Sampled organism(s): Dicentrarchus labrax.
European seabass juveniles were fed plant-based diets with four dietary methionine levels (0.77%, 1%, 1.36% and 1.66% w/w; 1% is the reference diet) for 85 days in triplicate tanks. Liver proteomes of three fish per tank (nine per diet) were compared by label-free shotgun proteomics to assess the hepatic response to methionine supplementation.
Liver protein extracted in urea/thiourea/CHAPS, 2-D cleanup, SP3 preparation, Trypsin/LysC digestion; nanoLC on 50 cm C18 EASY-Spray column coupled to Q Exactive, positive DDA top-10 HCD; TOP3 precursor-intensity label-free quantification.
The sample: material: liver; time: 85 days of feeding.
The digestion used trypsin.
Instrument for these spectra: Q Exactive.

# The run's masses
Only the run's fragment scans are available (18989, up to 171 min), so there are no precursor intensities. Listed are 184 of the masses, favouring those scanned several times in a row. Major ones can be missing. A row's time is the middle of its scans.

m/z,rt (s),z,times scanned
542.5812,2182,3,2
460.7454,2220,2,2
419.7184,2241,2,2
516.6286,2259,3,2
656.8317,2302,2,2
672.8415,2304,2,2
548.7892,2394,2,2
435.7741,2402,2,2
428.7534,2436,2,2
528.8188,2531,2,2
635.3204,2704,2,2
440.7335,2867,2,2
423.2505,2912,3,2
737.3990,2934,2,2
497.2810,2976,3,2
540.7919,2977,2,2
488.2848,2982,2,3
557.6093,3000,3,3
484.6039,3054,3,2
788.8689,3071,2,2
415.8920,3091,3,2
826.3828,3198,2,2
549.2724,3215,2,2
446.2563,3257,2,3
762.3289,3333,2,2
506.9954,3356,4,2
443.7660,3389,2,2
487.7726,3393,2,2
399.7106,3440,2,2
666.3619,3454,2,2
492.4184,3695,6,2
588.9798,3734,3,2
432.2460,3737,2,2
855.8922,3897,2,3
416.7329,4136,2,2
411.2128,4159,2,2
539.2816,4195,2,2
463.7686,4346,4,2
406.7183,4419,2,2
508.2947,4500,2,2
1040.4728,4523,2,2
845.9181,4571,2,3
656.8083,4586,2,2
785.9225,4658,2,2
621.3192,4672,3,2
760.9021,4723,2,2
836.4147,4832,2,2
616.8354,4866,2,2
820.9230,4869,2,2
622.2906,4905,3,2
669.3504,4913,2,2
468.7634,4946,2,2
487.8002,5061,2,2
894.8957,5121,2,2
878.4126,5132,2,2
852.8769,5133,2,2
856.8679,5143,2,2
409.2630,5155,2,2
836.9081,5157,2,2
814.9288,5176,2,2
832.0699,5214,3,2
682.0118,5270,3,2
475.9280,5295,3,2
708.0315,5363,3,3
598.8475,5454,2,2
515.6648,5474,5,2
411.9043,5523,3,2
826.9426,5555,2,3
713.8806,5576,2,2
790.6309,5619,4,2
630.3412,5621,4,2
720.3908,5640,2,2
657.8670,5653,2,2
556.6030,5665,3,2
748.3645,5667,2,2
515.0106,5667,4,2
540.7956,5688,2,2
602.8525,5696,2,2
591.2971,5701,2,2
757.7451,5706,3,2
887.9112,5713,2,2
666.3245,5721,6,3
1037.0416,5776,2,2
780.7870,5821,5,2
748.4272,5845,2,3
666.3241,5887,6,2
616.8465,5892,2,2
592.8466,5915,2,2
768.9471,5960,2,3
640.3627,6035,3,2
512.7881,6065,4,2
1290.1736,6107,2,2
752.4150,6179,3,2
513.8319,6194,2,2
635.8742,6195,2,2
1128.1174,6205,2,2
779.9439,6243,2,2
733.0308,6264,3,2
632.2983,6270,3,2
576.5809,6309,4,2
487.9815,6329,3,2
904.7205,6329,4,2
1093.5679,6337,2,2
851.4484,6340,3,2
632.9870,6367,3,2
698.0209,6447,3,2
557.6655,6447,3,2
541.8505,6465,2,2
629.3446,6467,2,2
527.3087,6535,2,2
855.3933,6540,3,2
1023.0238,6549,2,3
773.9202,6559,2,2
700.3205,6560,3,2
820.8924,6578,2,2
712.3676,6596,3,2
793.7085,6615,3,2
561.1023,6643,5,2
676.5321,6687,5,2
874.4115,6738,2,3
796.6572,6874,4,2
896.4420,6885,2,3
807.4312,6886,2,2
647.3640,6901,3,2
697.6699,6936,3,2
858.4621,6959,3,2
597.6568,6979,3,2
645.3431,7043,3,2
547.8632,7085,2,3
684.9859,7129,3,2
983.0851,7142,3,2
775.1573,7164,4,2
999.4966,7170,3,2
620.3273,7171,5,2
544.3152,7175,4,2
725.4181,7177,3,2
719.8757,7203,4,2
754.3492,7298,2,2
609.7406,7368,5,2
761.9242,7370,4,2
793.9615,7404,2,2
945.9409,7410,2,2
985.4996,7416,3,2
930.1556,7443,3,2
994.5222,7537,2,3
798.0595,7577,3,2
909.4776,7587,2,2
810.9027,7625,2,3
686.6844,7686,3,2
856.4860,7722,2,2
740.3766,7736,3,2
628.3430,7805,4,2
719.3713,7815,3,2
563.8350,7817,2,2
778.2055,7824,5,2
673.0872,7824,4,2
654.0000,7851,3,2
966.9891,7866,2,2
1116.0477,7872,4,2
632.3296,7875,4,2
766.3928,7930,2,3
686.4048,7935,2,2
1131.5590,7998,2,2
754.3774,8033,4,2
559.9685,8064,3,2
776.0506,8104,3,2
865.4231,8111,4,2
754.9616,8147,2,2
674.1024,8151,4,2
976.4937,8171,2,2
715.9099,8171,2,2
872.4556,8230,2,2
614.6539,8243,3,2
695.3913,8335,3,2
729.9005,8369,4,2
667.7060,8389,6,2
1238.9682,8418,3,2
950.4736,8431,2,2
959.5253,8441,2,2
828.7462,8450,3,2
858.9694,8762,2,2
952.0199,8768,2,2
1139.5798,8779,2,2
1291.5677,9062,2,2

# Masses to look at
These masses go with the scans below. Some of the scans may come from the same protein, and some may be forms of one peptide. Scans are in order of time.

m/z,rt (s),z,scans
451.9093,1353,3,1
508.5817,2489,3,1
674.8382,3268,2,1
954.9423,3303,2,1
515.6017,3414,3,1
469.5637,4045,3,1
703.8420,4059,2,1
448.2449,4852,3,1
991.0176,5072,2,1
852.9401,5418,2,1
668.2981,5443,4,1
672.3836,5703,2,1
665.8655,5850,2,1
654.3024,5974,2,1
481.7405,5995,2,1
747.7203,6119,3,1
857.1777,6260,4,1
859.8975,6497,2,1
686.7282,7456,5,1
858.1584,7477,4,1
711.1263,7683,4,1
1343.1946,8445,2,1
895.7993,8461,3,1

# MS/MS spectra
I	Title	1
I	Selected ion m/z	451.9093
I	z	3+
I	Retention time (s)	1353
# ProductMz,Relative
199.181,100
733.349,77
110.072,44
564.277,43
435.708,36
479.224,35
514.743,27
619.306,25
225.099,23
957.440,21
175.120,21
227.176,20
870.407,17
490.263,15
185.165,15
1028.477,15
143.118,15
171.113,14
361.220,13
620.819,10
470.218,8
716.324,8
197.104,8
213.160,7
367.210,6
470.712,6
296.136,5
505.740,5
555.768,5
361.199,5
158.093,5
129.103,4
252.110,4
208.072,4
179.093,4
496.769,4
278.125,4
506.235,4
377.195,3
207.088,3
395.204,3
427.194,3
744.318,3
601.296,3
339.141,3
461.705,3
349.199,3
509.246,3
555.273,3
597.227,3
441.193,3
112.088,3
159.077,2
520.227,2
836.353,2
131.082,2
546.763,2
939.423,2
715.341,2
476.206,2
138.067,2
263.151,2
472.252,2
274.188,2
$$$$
Fragment annotation: imm. H (110.072); imm. R-NH3 (112.088); int. AS-CO (131.082); int. VA-CO (143.118); y1-NH3 (158.093); int. AS (159.077); int. VA (171.113); y1 (175.120); int. IV-CO (185.165); int. SH-CO (197.104); a2 (199.181); int. SH-H2O (207.088); int. IV (213.160); int. SH (225.099); b2 (227.176); int. HN (252.110); y2 (274.188); int. ASH-H2O (278.125); int. ASH (296.136); int. SHN (339.141); y3 (361.220); int. VASH (395.204); y7-NH3++ (427.194); y7++ (435.708); y8-H2O++ (470.218); y8-NH3++ (470.712); y4-H2O (472.252); y8++ (479.224); y4 (490.263); y9-H2O++ (505.740); y9-NH3++ (506.235); y9++ (514.743); y10-H2O++ (555.273); y10-NH3++ (555.768); y10++ (564.277); y5-H2O (601.296); y5 (619.306); y11++ (620.819); y6-H2O (715.341); y6-NH3 (716.324); y6 (733.349); y7 (870.407); y8-H2O (939.423); y8 (957.440); y9 (1028.477)
Plausible peptides:
1. IIVASHNEESVR | 0.99
From: Proline dehydrogenase (PRODH2, E6ZH40)

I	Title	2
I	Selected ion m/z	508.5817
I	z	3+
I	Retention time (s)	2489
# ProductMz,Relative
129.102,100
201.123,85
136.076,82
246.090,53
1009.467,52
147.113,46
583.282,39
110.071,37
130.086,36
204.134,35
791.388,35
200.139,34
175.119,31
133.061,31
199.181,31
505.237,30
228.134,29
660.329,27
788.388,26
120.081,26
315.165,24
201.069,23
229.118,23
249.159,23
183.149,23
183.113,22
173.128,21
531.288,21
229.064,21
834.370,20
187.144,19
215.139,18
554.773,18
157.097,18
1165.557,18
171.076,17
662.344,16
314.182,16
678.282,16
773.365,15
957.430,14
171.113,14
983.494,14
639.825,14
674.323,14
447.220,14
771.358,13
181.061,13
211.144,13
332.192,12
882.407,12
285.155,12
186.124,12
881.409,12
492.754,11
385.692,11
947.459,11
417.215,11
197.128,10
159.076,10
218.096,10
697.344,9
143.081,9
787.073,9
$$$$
Fragment annotation: y1-H2O (129.102); y1-NH3 (130.086); imm. Y (136.076); y1 (147.113); y2-H2O (186.124); y2 (204.134); a2 (218.096); int. VGA (228.134); b2-NH3 (229.064); b2 (246.090); int. NLG (285.155); y3-H2O (314.182); y3-NH3 (315.165); y3 (332.192); y4 (447.220); y9++ (505.237); y10++ (554.773); y11++ (583.282); y12++ (639.825); y7 (881.409); y7 M+1 (882.407); y9 (1009.467); y11 (1165.557)
Plausible peptides:
1. MNLGVGAYRDDQGK | 0.99
From: Aspartate aminotransferase (LOC127351628, A0A8C4EX55)

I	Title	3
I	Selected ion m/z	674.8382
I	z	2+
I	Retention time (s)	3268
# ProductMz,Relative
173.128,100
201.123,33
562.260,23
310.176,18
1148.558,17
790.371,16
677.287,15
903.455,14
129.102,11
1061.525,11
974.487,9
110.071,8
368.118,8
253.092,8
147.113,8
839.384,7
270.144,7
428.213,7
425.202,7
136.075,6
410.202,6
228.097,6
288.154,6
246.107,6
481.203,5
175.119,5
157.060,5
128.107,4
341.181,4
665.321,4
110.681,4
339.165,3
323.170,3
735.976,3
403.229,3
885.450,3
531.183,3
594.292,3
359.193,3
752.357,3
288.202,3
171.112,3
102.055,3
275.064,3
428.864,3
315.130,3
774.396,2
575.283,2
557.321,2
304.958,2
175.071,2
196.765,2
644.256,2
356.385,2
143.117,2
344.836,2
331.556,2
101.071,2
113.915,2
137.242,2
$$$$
Fragment annotation: imm. H (110.071); y1-H2O (129.102); imm. Y (136.075); y1 (147.113); int. SS-H2O (157.060); a2 (173.128); int. SS (175.071); b2 (201.123); int. SSA-H2O (228.097); int. SSA (246.107); int. DH (253.092); b3-H2O (270.144); b3 (288.154); y2 (310.176); int. LSSA (359.193); int. DHD (368.118); y3 (425.202); b5-H2O (428.213); int. IDHD (481.203); int. DHDY (531.183); y4 (562.260); y5 (677.287); y6 (790.371); y7-H2O (885.450); y7 (903.455); y8 (974.487); y9 (1061.525); y10 (1148.558)
Plausible peptides:
1. SLSSALIDHDYK | 0.99
From: Serine hydroxymethyltransferase (A0A8P4GJ62)

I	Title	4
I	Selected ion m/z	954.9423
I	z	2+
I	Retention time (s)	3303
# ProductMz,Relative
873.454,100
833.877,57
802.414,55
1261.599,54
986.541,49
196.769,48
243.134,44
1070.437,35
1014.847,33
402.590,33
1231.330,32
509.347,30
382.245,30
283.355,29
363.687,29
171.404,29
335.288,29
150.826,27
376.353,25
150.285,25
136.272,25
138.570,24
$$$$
Fragment annotation: b2 (243.134); y7 (802.414); y14++ (833.877); y8 (873.454); y9 (986.541); y11 (1261.599)
Plausible peptides:
1. IEFEEC[Carbamidomethyl]DIAANEANRK | 0.90
From: SH3 domain-binding glutamic acid-rich-like protein (A0A8C4HU80)

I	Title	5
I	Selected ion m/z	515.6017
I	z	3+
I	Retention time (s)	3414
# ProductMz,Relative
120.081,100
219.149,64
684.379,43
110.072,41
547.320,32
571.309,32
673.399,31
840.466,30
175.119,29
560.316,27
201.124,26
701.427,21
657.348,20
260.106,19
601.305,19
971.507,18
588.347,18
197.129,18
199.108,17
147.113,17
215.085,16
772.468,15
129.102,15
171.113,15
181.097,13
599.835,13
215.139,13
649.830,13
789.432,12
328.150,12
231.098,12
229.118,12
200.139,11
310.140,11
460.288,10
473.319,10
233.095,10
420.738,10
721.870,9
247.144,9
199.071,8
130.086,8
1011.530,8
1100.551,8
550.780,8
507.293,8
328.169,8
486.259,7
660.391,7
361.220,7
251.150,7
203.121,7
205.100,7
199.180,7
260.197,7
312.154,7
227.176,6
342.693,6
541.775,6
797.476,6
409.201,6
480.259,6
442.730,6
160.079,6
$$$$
Fragment annotation: imm. H (110.072); imm. F (120.081); int. PT-CO (171.113); y1 (175.119); int. PT-H2O (181.097); int. VP (197.129); int. PT (199.108); a2 (219.149); int. TE (231.098); b2 (247.144); int. PTE-H2O (310.140); int. PTE (328.150); y6++ (342.693); y3 (361.220); y8++ (420.738); y4 (460.288); y9++ (486.259); y10-H2O++ (541.775); y5 (547.320); y10++ (550.780); y11++ (601.305); y12++ (649.830); y6 (684.379); y8 (840.466); y9 (971.507); y10 (1100.551)
Plausible peptides:
1. FVPTEMGVHSVSVR | 0.99
From: Filamin B (flnbl, A0A8C4ELE5)

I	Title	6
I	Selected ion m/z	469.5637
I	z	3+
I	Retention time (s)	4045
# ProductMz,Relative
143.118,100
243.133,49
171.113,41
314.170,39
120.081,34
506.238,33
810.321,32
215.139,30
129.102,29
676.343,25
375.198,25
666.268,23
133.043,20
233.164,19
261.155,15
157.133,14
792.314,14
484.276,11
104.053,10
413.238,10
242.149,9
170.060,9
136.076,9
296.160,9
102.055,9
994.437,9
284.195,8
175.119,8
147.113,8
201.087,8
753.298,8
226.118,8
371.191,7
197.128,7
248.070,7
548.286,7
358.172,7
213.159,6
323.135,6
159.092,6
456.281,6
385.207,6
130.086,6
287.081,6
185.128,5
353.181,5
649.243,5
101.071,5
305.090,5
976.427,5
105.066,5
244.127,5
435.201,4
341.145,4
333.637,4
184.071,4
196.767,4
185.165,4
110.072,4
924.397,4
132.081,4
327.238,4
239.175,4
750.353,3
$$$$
Fragment annotation: imm. E (102.055); imm. M (104.053); y1-H2O (129.102); y1-NH3 (130.086); imm. C(cam) (133.043); a2 (143.118); y1 (147.113); int. AL-CO (157.133); b2 (171.113); int. AL (185.128); int. VL-CO (185.165); int. EA (201.087); int. VL (213.159); int. LE-CO (215.139); int. ALG (242.149); int. LE (243.133); y2-NH3 (244.127); int. SC[Carbamidomethyl] (248.070); y2 (261.155); b3 (284.195); int. GSC[Carbamidomethyl]-H2O (287.081); int. LEA-H2O (296.160); int. GSC[Carbamidomethyl] (305.090); int. LEA (314.170); y5++ (333.637); y3-NH3 (358.172); int. EALG (371.191); y3 (375.198); b4 (413.238); a5 (456.281); b5 (484.276); y4 (506.238); y5-NH3 (649.243); y5 (666.268); y6 (753.298); y7-H2O (792.314); y7 (810.321); y9-H2O (976.427); y9 (994.437)
Plausible peptides:
1. AVLEALGSC[Carbamidomethyl]MNNK | 0.99
From: Serine hydroxymethyltransferase (A0A8P4GJ62)

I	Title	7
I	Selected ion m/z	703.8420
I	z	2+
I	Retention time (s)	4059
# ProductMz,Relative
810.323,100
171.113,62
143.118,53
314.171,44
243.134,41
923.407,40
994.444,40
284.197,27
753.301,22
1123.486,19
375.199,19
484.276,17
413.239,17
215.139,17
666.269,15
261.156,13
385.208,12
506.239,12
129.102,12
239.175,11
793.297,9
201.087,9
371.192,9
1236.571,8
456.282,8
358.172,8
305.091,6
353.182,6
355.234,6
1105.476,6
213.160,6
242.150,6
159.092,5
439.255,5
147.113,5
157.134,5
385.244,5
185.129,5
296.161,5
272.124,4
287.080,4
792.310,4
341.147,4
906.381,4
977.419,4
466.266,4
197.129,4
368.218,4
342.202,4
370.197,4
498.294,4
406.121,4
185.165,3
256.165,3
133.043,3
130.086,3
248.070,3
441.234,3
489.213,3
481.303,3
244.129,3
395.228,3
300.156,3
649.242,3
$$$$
Same neutral mass as scan 6, at another charge and at about the same time. Recurring here: that scan's y1, y2, y3, y4, y5, y6, y7 and y9.
Fragment annotation: y1-H2O (129.102); y1-NH3 (130.086); imm. C(cam) (133.043); a2 (143.118); y1 (147.113); int. AL-CO (157.134); b2 (171.113); int. AL (185.129); int. VL-CO (185.165); int. EA (201.087); int. VL (213.160); int. LE-CO (215.139); int. ALG (242.150); int. LE (243.134); y2-NH3 (244.129); int. SC[Carbamidomethyl] (248.070); y2 (261.156); b3 (284.197); int. GSC[Carbamidomethyl]-H2O (287.080); int. LEA-H2O (296.161); int. GSC[Carbamidomethyl] (305.091); int. LEA (314.171); int. VLE (342.202); y3-NH3 (358.172); int. EALG (371.192); y3 (375.199); a4 (385.244); b4-H2O (395.228); int. C[Carbamidomethyl]MN (406.121); b4 (413.239); a5 (456.282); b5-H2O (466.266); b5 (484.276); y4-NH3 (489.213); y4 (506.239); y5-NH3 (649.242); y5 (666.269); y6 (753.301); y7-H2O (792.310); y7-NH3 (793.297); y7 (810.323); y8-NH3 (906.381); y8 (923.407); y9-NH3 (977.419); y9 (994.444); y10-H2O (1105.476); y10 (1123.486); y11 (1236.571)
Plausible peptides:
1. AVLEALGSC[Carbamidomethyl]MNNK | 0.99
From: Serine hydroxymethyltransferase (A0A8P4GJ62)

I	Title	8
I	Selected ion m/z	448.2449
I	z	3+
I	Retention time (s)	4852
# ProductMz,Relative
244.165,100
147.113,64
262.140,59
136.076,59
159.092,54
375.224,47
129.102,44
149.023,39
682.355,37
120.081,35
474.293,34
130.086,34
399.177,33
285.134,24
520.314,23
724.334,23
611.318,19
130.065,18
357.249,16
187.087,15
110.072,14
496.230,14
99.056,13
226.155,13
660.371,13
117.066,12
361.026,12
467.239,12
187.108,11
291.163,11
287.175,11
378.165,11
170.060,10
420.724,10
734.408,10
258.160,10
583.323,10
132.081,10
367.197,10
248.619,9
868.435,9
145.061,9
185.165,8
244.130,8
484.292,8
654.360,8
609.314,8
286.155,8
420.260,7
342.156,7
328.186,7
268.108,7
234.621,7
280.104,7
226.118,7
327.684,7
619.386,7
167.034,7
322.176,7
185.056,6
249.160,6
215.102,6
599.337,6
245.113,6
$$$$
Fragment annotation: imm. H (110.072); imm. F (120.081); y1-H2O (129.102); y1-NH3 (130.086); imm. Y (136.076); y1 (147.113); int. DV-CO (187.108); int. DV (215.102); y2-H2O (226.155); y2 (244.165); b5++ (248.619); b2 (285.134); int. LDV (328.186); b3 (342.156); y3 (357.249); int. DVY (378.165); b4 (399.177); b5 (496.230); y4 (520.314); b6 (609.314); y5 (619.386); b7 (724.334); y6 (734.408)
Plausible peptides:
1. FHGGPLDVYLPK | 0.99
From: Aspartate aminotransferase (LOC127351628, A0A8C4EX55)

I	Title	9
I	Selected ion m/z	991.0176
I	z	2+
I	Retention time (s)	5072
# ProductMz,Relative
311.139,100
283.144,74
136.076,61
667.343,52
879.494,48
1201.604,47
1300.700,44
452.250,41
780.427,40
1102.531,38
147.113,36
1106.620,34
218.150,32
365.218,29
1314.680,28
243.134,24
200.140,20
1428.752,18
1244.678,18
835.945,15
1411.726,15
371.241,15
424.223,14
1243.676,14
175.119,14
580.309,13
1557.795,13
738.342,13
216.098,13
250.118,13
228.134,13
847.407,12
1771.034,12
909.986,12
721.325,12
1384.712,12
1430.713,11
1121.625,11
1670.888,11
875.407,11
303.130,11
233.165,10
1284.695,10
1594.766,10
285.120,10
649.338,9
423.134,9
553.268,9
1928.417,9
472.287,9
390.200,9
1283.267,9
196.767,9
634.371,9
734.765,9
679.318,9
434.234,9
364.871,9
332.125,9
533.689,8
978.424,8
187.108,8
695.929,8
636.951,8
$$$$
Fragment annotation: imm. Y (136.076); y1 (147.113); y2-H2O (200.140); int. SQ (216.098); y2 (218.150); int. NI (228.134); int. IE (243.134); a2 (283.144); int. SQS-H2O (285.120); int. SQS (303.130); b2 (311.139); y3 (365.218); int. FIE (390.200); b3 (424.223); y4 (452.250); b4 (553.268); y5 (580.309); y6 (667.343); b6-NH3 (721.325); b6 (738.342); y7 (780.427); y15++ (835.945); a7 (847.407); b7 (875.407); y8 (879.494); b9 (1102.531); y10 (1106.620); b10 (1201.604); y11 (1243.676); y11 M+1 (1244.678); y12 (1300.700); b11 (1314.680); y13-NH3 (1411.726); y13 (1428.752); y14 (1557.795); y15 (1670.888)
Plausible peptides:
1. YFIEQGHNIVLSQSFAK | 0.99
From: Aspartate aminotransferase (LOC127351628, A0A8C4EX55)

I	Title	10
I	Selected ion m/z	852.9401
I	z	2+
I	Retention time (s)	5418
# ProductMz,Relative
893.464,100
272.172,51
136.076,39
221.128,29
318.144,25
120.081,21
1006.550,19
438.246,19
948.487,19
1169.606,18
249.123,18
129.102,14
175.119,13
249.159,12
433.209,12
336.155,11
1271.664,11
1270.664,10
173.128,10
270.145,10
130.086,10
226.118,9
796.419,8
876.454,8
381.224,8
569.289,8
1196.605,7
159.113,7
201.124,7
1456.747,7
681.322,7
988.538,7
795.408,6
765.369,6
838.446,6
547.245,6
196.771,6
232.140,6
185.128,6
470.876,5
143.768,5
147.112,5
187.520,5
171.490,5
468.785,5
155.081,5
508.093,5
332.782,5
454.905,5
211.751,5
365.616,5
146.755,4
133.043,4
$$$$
Fragment annotation: imm. F (120.081); y1-H2O (129.102); y1-NH3 (130.086); imm. Y (136.076); y1 (147.112); int. GP (155.081); int. VT-CO (173.128); int. VT (201.124); a2 (221.128); int. PQ (226.118); b2 (249.123); b3-H2O (318.144); b3 (336.155); y3 (381.224); y4 (438.246); y5 (569.289); b6-H2O (681.322); y7 (796.419); y8 (893.464); y9 (1006.550); y10 (1169.606); y11 (1270.664); y11 M+1 (1271.664); y13 (1456.747)
Plausible peptides:
1. TFSVTYIPQVMGPHK | 0.99
From: Filamin B (flnbl, A0A8C4ELE5)

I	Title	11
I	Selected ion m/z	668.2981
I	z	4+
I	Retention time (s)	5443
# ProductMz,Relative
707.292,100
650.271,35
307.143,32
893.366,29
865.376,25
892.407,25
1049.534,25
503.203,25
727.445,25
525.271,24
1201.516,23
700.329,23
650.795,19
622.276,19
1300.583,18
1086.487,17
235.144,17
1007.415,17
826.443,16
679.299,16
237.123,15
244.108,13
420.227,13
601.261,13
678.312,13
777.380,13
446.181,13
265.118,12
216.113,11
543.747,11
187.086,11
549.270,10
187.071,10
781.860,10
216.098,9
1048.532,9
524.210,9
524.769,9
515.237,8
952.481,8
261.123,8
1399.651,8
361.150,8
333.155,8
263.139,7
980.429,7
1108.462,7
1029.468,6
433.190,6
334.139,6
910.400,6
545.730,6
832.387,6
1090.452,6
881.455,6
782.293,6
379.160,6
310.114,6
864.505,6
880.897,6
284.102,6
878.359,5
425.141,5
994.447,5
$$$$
Fragment annotation: int. EG (187.071); int. NT (216.098); int. GW-CO (216.113); int. YV-CO (235.144); int. TY-CO (237.123); int. GW (244.108); int. YV (263.139); int. TY (265.118); y2 (307.143); int. DGH (310.114); int. EGF (334.139); int. NTY-H2O (361.150); int. NTY (379.160); y3 (420.227); int. DGHD (425.141); b3 (446.181); b4 (503.203); y8++ (515.237); y9++ (543.747); b9-H2O++ (545.730); y4 (549.270); y10++ (601.261); a5 (622.276); b5 (650.271); y11++ (650.795); y5 (678.312); a6 (679.299); y12++ (700.329); b6 (707.292); y6 (777.380); y13++ (781.860); y14++ (832.387); a7 (865.376); y7 (892.407); b7 (893.366); b8 (1007.415); y8 (1029.468); y9 (1086.487); b9-H2O (1090.452); b9 (1108.462); y10 (1201.516); y11 (1300.583); y12 (1399.651)
Plausible peptides:
1. RC[Carbamidomethyl]EGFGWNTYVVDGHDVEELC[Carbamidomethyl]K | 0.99
From: Transketolase (tktb, A0A8C4HB22)

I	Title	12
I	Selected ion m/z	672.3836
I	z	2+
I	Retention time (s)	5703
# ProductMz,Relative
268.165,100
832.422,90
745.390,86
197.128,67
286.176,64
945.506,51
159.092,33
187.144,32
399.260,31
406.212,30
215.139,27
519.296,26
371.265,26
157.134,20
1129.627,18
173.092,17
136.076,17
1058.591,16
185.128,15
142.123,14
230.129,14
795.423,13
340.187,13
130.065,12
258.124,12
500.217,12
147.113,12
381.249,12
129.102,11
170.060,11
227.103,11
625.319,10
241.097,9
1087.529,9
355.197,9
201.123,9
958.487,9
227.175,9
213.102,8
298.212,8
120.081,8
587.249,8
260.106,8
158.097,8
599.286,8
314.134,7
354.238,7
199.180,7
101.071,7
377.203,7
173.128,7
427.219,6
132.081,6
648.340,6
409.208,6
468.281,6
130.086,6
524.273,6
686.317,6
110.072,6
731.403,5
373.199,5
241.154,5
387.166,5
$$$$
Fragment annotation: y1-H2O (129.102); y1-NH3 (130.086); y1 (147.113); int. AL-CO (157.134); int. TA (173.092); int. LS-CO (173.128); int. AL (185.128); a2 (187.144); b2-H2O (197.128); int. LL-CO (199.180); int. LS (201.123); b2 (215.139); int. PE (227.103); int. LL (227.175); int. C[Carbamidomethyl]V (260.106); b3-H2O (268.165); b3 (286.176); int. ALL (298.212); int. SPE (314.134); int. PEL (340.187); a4 (371.265); y6++ (373.199); b4-H2O (381.249); b4 (399.260); y3 (406.212); int. LSPE (427.219); int. PELC[Carbamidomethyl] (500.217); y4 (519.296); int. PELC[Carbamidomethyl]V (599.286); y5 (648.340); y6 (745.390); y7 (832.422); y8 (945.506); y9 (1058.591); y10 (1129.627)
Plausible peptides:
1. ITALLSPELC[Carbamidomethyl]VK | 0.99
From: Proline dehydrogenase (PRODH2, E6ZH40)
Probable co-eluting peptide: WAEYGLTFTEK/2 at m/z 672.83, with b2 (258.124); y3 (377.203); b3 (387.166); y4 (524.273); y5 (625.319); y7 (795.423); y8 (958.487); y9 (1087.529)

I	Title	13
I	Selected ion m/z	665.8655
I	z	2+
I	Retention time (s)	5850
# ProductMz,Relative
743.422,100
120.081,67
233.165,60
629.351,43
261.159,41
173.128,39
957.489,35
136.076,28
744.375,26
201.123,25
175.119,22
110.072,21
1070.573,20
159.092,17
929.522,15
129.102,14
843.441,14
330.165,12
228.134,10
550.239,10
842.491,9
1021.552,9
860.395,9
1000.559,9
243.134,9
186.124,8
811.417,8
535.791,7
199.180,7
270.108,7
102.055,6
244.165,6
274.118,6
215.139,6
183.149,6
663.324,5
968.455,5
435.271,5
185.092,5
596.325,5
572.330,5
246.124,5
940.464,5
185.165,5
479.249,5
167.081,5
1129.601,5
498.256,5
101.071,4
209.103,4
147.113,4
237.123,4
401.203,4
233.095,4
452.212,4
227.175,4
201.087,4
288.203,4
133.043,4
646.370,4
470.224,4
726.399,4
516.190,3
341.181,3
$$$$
Fragment annotation: imm. H (110.072); imm. F (120.081); y1 (175.119); int. LI-CO (199.180); int. LI (227.175); int. IN (228.134); a2 (233.165); b2 (261.159); y2 (288.203); y3 (435.271); y8++ (479.249); y9++ (535.791); y4 (572.330); y5 (629.351); y6 (744.375); y7 (843.441); y8-NH3 (940.464); y8 (957.489); y9 (1070.573)
Plausible peptides:
1. FLINVDGHFLR | 0.99
From: Carboxylesterase 2b (ces2b, A0A8P4GEB0)

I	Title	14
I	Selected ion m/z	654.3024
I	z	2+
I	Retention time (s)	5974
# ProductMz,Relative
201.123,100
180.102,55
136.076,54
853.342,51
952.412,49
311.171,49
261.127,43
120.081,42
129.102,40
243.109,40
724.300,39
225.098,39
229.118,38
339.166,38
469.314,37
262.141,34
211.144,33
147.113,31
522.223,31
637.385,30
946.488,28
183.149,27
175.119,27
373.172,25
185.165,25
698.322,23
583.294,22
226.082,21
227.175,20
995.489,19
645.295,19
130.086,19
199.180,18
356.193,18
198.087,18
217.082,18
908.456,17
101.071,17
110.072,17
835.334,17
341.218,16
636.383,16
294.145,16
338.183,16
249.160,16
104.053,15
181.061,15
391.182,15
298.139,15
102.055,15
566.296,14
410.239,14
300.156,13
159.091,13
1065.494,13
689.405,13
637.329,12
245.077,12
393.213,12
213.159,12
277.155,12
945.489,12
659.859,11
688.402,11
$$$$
Fragment annotation: a1 (101.071); imm. E (102.055); imm. M (104.053); y1-H2O (129.102); y1-NH3 (130.086); y1 (147.113); b2-H2O (225.098); b2-NH3 (226.082); b2 (243.109); y2 (262.141); int. VEA (300.156); b3-H2O (338.183); b3-NH3 (339.166); b3 (356.193); y3-H2O (373.172); y3 (391.182); y4 (522.223); b5-H2O (566.296); b6-H2O (637.329); precursor-H2O++ (645.295); y6 (724.300); y7-H2O (835.334); y7 (853.342); y8 (952.412); y9 (1065.494)
Plausible peptides:
1. QNIVEAMMEDK | 0.99
From: Filamin B (flnbl, A0A8C4ELE5)

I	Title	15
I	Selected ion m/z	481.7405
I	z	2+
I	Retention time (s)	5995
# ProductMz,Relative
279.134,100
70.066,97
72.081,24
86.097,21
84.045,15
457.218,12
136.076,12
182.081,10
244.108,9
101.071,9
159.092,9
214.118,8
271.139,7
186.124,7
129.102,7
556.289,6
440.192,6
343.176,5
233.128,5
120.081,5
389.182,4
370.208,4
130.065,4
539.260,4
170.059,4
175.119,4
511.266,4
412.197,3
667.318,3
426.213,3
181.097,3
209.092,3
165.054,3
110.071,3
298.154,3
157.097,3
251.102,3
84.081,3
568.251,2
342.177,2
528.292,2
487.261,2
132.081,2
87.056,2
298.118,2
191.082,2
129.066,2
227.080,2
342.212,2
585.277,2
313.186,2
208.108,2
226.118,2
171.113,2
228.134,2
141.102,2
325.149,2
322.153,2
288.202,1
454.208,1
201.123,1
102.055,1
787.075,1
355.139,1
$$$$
Fragment annotation: imm. P (70.066); imm. V (72.081); imm. Q-NH3 (84.045); imm. N (87.056); imm. Q (101.071); int. GV-CO (129.102); imm. Y (136.076); int. GV (157.097); imm. W (159.092); y1 (182.081); int. VN-CO (186.124); int. VN (214.118); int. QP (226.118); int. VQ (228.134); b2 (244.108); int. GVN (271.139); y2 (279.134); int. VNV (313.186); int. NVQ (342.177); b3 (343.176); int. GVNV (370.208); y3-H2O (389.182); b4-NH3 (440.192); b4 (457.218); a5 (528.292); b5-NH3 (539.260); b5 (556.289); b6-NH3 (667.318)
Plausible peptides:
1. WGVNVQPY | 0.99
From: Serine hydroxymethyltransferase (A0A8P4GJ62)

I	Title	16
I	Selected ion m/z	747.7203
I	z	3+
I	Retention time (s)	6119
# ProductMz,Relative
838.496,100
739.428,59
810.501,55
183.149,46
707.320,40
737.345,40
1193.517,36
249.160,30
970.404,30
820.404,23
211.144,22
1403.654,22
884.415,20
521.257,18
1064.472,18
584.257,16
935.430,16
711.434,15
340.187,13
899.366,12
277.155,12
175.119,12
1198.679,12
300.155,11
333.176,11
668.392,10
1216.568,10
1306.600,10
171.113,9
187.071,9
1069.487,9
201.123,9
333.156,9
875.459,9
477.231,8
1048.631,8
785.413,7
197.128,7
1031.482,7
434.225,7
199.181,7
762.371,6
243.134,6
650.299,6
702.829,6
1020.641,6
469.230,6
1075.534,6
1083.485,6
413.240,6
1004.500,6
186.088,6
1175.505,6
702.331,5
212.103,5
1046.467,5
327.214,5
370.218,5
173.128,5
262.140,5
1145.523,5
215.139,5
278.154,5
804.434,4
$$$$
Fragment annotation: b2 (171.113); int. PI-CO (183.149); int. GE (187.071); int. VP (197.128); int. PI (211.144); int. IE-CO (215.139); int. IE (243.134); b5++ (278.154); int. LGE (300.155); b3 (327.214); y3 (333.176); int. PIE (340.187); b7++ (370.218); y4 (434.225); int. PIEE (469.230); y5 (521.257); int. PIEED (584.257); y6 (650.299); b6 (668.392); y13++ (702.331); y13++ M+1 (702.829); y7 (707.320); a7 (711.434); b7 (739.428); a8 (810.501); y8 (820.404); b8 (838.496); y9 (935.430); a10 (1020.641); y10-H2O (1046.467); b10 (1048.631); y10 (1064.472); y11-H2O (1175.505); y11 (1193.517); y12 (1306.600); y13 (1403.654)
Plausible peptides:
1. GLRPMLAVPIEEDLGESTGEK | 0.99
From: Proline dehydrogenase (PRODH2, E6ZH40)

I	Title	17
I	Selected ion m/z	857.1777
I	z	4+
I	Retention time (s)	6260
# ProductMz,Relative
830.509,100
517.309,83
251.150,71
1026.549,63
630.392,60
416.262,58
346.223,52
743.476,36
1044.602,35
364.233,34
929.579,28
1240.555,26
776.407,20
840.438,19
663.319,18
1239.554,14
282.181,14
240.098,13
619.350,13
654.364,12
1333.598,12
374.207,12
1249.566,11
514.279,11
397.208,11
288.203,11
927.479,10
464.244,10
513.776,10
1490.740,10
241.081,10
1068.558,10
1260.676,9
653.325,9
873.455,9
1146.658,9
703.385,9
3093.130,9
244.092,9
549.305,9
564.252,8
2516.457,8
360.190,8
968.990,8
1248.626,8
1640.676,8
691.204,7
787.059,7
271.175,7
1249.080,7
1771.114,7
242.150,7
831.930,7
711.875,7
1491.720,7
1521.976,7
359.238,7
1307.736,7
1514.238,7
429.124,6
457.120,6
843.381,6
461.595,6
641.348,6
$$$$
Fragment annotation: int. GAL (242.150); int. DQ (244.092); b2 (251.150); y2-NH3 (271.175); int. PLA (282.181); y2 (288.203); b3-H2O (346.223); y3 (359.238); b3 (364.233); int. PLAD (397.208); y4 (416.262); b9++ (464.244); b10++ (513.776); b10++ M+1 (514.279); y5 (517.309); int. PGGQSH (564.252); y6 (630.392); int. PLADQQ (653.325); b13++ (654.364); b7 (703.385); b14++ (711.875); y7 (743.476); y8 (830.509); b9 (927.479); y9 (929.579); b10 (1026.549); y10 (1044.602); b23-NH3++ (1240.555); y12 (1260.676); b25-NH3++ (1333.598); y14 (1490.740)
Plausible peptides:
1. HLLPGGQSHVPLADQQQEDDDTDVSLITGALR | 0.99
From: 2-(3-amino-3-carboxypropyl)histidine synthase subunit 2 (DPH2, E6ZI97)

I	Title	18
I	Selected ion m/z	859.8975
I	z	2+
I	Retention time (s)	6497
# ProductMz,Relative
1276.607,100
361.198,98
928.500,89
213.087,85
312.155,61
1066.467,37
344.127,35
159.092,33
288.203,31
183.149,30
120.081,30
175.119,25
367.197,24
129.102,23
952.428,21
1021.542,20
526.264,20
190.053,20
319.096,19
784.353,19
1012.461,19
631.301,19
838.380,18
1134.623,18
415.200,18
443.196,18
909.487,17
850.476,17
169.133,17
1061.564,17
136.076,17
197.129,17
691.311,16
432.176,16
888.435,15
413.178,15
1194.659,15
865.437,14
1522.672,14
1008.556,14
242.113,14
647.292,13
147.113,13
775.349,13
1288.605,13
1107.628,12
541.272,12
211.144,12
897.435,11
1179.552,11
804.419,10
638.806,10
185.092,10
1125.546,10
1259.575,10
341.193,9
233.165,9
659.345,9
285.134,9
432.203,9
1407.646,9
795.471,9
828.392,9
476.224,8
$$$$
Fragment annotation: imm. F (120.081); imm. W (159.092); a2 (169.133); y1 (175.119); b2 (197.129); b3 (312.155); int. PDM (344.127); y2 (361.198); a4 (415.200); b4 (443.196); y3 (476.224); y10++ (638.806); y5 (691.311); y6 (838.380); y7 (952.428); y8 (1066.467); y9 (1179.552); y10-NH3 (1259.575); y10 (1276.607); y11 (1407.646); y12 (1522.672)
Plausible peptides:
1. VPDMPINNFSQDWR | 0.99
From: Filamin B (flnbl, A0A8C4ELE5)
Probable co-eluting peptide: HFATFGNLSTNAAILGNPLVAEHGK/3 at m/z 860.45, with y1 (147.113); b2 (285.134); y3 (341.193); y5 (541.272); b7 (775.349); y8 (850.476); b8 (888.435); y10 (1021.542); y11 (1134.623)

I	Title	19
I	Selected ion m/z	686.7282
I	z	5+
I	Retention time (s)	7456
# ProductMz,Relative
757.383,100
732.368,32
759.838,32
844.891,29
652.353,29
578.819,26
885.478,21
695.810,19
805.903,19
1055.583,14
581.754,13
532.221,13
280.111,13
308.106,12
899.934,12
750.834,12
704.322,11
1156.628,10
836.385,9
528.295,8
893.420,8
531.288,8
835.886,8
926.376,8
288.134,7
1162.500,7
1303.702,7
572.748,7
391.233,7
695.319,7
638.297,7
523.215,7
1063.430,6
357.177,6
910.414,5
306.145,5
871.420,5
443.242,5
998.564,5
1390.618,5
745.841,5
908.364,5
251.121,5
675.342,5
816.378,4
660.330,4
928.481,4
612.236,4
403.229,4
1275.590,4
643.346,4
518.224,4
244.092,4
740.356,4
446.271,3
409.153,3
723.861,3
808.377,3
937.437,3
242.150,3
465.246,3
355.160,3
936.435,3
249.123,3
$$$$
Fragment annotation: int. QI (242.150); int. DQ (244.092); int. FT (249.123); int. FC[Carbamidomethyl]-CO (280.111); int. FTG-H2O (288.134); int. FTG (306.145); int. FC[Carbamidomethyl] (308.106); int. PEQ (355.160); int. IDQ (357.177); y3 (403.229); int. C[Carbamidomethyl]FT (409.153); y7++ (443.242); int. HVID (465.246); b9-H2O++ (523.215); y9++ (528.295); y4 (531.288); b9++ (532.221); b10-H2O++ (572.748); y10++ (578.819); b10++ (581.754); b6 (612.236); b11++ (638.297); y11-H2O++ (643.346); y11++ (652.353); y5 (660.330); b12++ (695.810); y12-NH3++ (723.861); y12++ (732.368); y6-NH3 (740.356); b13-H2O++ (750.834); y6 (757.383); b13++ (759.838); y13++ (805.903); b14++ (816.378); b15-H2O++ (835.886); b15-NH3++ (836.385); b15++ (844.891); y14++ (871.420); y7 (885.478); y15++ (899.934); b8-H2O (908.364); b16++ (910.414); b8 (926.376); y8 (998.564); y9 (1055.583); b9 (1063.430); y10 (1156.628); b10 (1162.500); b11 (1275.590); y11 (1303.702); b12 (1390.618)
Plausible peptides:
1. EGSSHNWQHVIDQIGMFC[Carbamidomethyl]FTGLKPEQVER | 0.99
From: Aspartate aminotransferase (LOC127351628, A0A8C4EX55)

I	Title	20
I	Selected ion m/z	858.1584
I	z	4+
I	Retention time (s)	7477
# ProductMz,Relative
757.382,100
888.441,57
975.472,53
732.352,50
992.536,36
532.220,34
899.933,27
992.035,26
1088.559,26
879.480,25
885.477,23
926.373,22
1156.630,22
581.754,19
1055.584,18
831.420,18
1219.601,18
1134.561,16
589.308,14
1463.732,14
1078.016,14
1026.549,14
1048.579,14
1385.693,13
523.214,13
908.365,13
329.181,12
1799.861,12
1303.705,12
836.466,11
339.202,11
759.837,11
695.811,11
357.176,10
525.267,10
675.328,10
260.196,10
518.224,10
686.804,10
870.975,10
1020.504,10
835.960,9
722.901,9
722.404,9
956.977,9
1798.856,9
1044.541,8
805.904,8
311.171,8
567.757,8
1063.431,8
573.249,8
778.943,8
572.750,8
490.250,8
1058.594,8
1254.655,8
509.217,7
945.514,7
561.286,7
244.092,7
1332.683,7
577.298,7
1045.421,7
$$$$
The same neutral mass as scan 19, in a different charge state and at about the same time. Recurring here: scan 19's b13++, y6, y7, y9, y10, y11, y13++ and y15++.
Fragment annotation: int. DQ (244.092); int. IDQ (357.176); b9-H2O++ (523.214); b9++ (532.220); b10-H2O++ (572.750); b10-H2O++ M+1 (573.249); b10++ (581.754); b12-H2O++ (686.804); b12++ (695.811); y6 (757.382); b13++ (759.837); y13++ (805.904); y7 (885.477); y15++ (899.933); b8-H2O (908.365); b8 (926.373); y17++ (1020.504); b9-H2O (1045.421); y9 (1055.584); b9 (1063.431); y18++ (1078.016); y19++ (1134.561); y10 (1156.630); y11 (1303.705); y12 (1463.732); y15 (1798.856); y15 M+1 (1799.861)
Plausible peptides:
1. EGSSHNWQHVIDQIGMFC[Carbamidomethyl]FTGLKPEQVER | 0.99
From: Aspartate aminotransferase (LOC127351628, A0A8C4EX55)
Probable co-eluting peptide: RVFADKEVILSGGAINSPQLLMLSGVGNADDLK/4 at m/z 857.71, with y2 (260.196); y4 (490.250); y5 (561.286); b5 (589.308); y6 (675.328); y7 (732.352); y8 (831.420); y9 (888.441); b8 (945.514); y10 (975.472); b9 (1058.594); y11 (1088.559); y12 (1219.601); y13 (1332.683)

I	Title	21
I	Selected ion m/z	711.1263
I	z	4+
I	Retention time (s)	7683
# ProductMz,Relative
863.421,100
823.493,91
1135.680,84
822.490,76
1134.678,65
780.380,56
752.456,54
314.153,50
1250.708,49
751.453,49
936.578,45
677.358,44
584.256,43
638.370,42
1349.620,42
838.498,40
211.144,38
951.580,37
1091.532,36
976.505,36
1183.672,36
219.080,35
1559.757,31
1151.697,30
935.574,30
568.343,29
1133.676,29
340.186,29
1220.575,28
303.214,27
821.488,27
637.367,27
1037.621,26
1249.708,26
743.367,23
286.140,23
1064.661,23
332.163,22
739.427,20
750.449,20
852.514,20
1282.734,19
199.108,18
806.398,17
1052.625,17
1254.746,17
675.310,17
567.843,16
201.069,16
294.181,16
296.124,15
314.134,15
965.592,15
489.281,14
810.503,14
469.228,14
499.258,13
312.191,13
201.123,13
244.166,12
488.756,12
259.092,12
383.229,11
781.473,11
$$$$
Fragment annotation: b2-H2O (201.069); b2 (219.080); int. DLG (286.140); y2 (303.214); b3-H2O (314.153); b3 (332.163); int. PIE (340.186); int. PIEE (469.228); y9++ (488.756); y4 (489.281); int. PIEED (584.256); y12++ (675.310); y6 (677.358); y14++ (780.380); y7 (806.398); y8 (863.421); y9 (976.505); y10 (1091.532); b11 (1183.672); y11 (1220.575); a12 (1254.746); b12 (1282.734); y12 (1349.620); y14 (1559.757)
Plausible peptides:
1. MSLLGLRPMLAVPIEEDLGESTGEKR | 0.99
From: Proline dehydrogenase (PRODH2, E6ZH40)

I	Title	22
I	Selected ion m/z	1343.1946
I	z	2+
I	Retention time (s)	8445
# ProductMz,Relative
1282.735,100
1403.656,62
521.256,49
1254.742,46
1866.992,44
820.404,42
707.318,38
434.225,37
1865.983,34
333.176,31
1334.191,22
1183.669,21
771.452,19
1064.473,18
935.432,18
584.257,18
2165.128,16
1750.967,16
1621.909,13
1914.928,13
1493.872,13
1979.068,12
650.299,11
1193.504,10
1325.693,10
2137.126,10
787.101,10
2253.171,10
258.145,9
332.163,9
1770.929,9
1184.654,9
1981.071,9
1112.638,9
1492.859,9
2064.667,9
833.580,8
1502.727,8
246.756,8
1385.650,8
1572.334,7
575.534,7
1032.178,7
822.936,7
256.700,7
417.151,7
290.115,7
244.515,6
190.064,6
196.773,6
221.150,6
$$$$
Compared with scan 21, the neutral mass is about 156.10 Da lighter. Recurring here: scan 21's b3, b11 and b12. Shifted by that mass: scan 21's y4 to 333.176 (y3 here), y6 to 521.256 (y5 here), y7 to 650.299 (y6 here), y8 to 707.318 (y7 here), y9 to 820.404 (y8 here).
Fragment annotation: y2-H2O (258.145); b3 (332.163); y3 (333.176); y4 (434.225); y5 (521.256); int. PIEED (584.257); y6 (650.299); y7 (707.318); b7 (771.452); y8 (820.404); y9 (935.432); y10 (1064.473); b10 (1112.638); b11 (1183.669); y11 (1193.504); a12 (1254.742); b12 (1282.735); precursor-H2O++ (1334.191); y13-H2O (1385.650); y13 (1403.656); b14 (1492.859); b14 M+1 (1493.872); y14 (1502.727); b15 (1621.909); b16 (1750.967); b17 (1865.983); b17 M+1 (1866.992); y18 (1914.928); b18 (1979.068); a20 (2137.126); b20 (2165.128)
Plausible peptides:
1. MSLLGLRPMLAVPIEEDLGESTGEK | 0.99
From: Proline dehydrogenase (PRODH2, E6ZH40)

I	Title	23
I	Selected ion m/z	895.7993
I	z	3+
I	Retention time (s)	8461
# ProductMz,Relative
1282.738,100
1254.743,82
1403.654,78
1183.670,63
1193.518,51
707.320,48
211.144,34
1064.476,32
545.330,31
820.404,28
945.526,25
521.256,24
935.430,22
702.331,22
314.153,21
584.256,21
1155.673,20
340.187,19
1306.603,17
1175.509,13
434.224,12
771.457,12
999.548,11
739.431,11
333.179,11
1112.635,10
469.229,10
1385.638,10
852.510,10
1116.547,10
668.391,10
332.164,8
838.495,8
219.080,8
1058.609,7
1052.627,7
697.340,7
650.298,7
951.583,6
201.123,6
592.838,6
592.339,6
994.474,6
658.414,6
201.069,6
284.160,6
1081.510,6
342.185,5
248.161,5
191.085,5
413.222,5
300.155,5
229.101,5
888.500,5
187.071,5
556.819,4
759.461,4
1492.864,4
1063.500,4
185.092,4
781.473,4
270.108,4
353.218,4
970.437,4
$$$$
The same neutral mass as scan 22, at another charge and at about the same time. The peaks in common include that scan's y5, y6, y7, y8, y9, y10, y11 and y13.
Fragment annotation: int. GE (187.071); a2 (191.085); b2-H2O (201.069); int. SL (201.123); int. PI (211.144); b2 (219.080); int. PM (229.101); int. LGE (300.155); b3-H2O (314.153); b3 (332.164); y3 (333.179); int. PIE (340.187); int. PML (342.185); int. PMLA (413.222); y4 (434.224); int. PIEE (469.229); y5 (521.256); b10++ (556.819); int. PIEED (584.256); b11++ (592.339); b11++ M+1 (592.838); y6 (650.298); int. PIEEDL (697.340); y13++ (702.331); y7 (707.320); b7 (771.457); y8 (820.404); y9 (935.430); b9 (999.548); y10 (1064.476); b10 (1112.635); a11 (1155.673); y11-H2O (1175.509); b11 (1183.670); y11 (1193.518); a12 (1254.743); b12 (1282.738); y12 (1306.603); y13-H2O (1385.638); y13 (1403.654); b14 (1492.864)
Plausible peptides:
1. MSLLGLRPMLAVPIEEDLGESTGEK | 0.99
From: Proline dehydrogenase (PRODH2, E6ZH40)

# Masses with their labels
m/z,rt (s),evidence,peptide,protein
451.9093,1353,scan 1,IIVASHNEESVR,PRODH2
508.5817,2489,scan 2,MNLGVGAYRDDQGK,Aspartate aminotransferase (A0A8C4EX55)
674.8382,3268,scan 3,SLSSALIDHDYK,Serine hydroxymethyltransferase (A0A8P4GJ62)
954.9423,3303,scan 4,IEFEEC[Carbamidomethyl]DIAANEANRK,SH3 domain-binding glutamic acid-rich-like protein (A0A8C4HU80)
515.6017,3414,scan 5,FVPTEMGVHSVSVR,flnbl
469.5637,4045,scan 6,AVLEALGSC[Carbamidomethyl]MNNK,Serine hydroxymethyltransferase (A0A8P4GJ62)
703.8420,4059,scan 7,AVLEALGSC[Carbamidomethyl]MNNK,Serine hydroxymethyltransferase (A0A8P4GJ62)
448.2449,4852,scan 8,FHGGPLDVYLPK,Aspartate aminotransferase (A0A8C4EX55)
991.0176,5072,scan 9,YFIEQGHNIVLSQSFAK,Aspartate aminotransferase (A0A8C4EX55)
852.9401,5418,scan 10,TFSVTYIPQVMGPHK,flnbl
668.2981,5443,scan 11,RC[Carbamidomethyl]EGFGWNTYVVDGHDVEELC[Carbamidomethyl]K,tktb
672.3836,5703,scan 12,ITALLSPELC[Carbamidomethyl]VK,PRODH2
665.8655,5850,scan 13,FLINVDGHFLR,ces2b
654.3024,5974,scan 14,QNIVEAMMEDK,flnbl
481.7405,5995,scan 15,WGVNVQPY,Serine hydroxymethyltransferase (A0A8P4GJ62)
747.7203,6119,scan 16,GLRPMLAVPIEEDLGESTGEK,PRODH2
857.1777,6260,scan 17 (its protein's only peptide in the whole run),HLLPGGQSHVPLADQQQEDDDTDVSLITGALR,DPH2 (rests on one peptide)
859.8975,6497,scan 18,VPDMPINNFSQDWR,flnbl
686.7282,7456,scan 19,EGSSHNWQHVIDQIGMFC[Carbamidomethyl]FTGLKPEQVER,Aspartate aminotransferase (A0A8C4EX55)
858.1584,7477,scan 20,EGSSHNWQHVIDQIGMFC[Carbamidomethyl]FTGLKPEQVER,Aspartate aminotransferase (A0A8C4EX55)
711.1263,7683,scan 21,MSLLGLRPMLAVPIEEDLGESTGEKR,PRODH2
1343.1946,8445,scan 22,MSLLGLRPMLAVPIEEDLGESTGEK,PRODH2
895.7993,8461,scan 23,MSLLGLRPMLAVPIEEDLGESTGEK,PRODH2

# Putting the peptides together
- Scans 1, 12, 16, 21, 22 and 23: 5 peptides of Proline dehydrogenase (PRODH2, E6ZH40). These scans cover residues 119-144, 174-185 and 359-370 of its 462 residues.
- Scans 2, 8, 9, 19 and 20: 4 peptides of Aspartate aminotransferase (LOC127351628, A0A8C4EX55). These scans cover residues 59-72, 147-158, 262-278 and 364-392 of its 429 residues.
- Scans 3, 6, 7 and 15: 3 peptides of Serine hydroxymethyltransferase (A0A8P4GJ62). These scans cover residues 62-74, 113-120 and 338-349 of its 485 residues.
- Scans 5, 10, 14 and 18: 4 peptides of Filamin B (flnbl, A0A8C4ELE5). These scans cover residues 152-165, 312-326, 398-408 and 2168-2181 of its 2615 residues.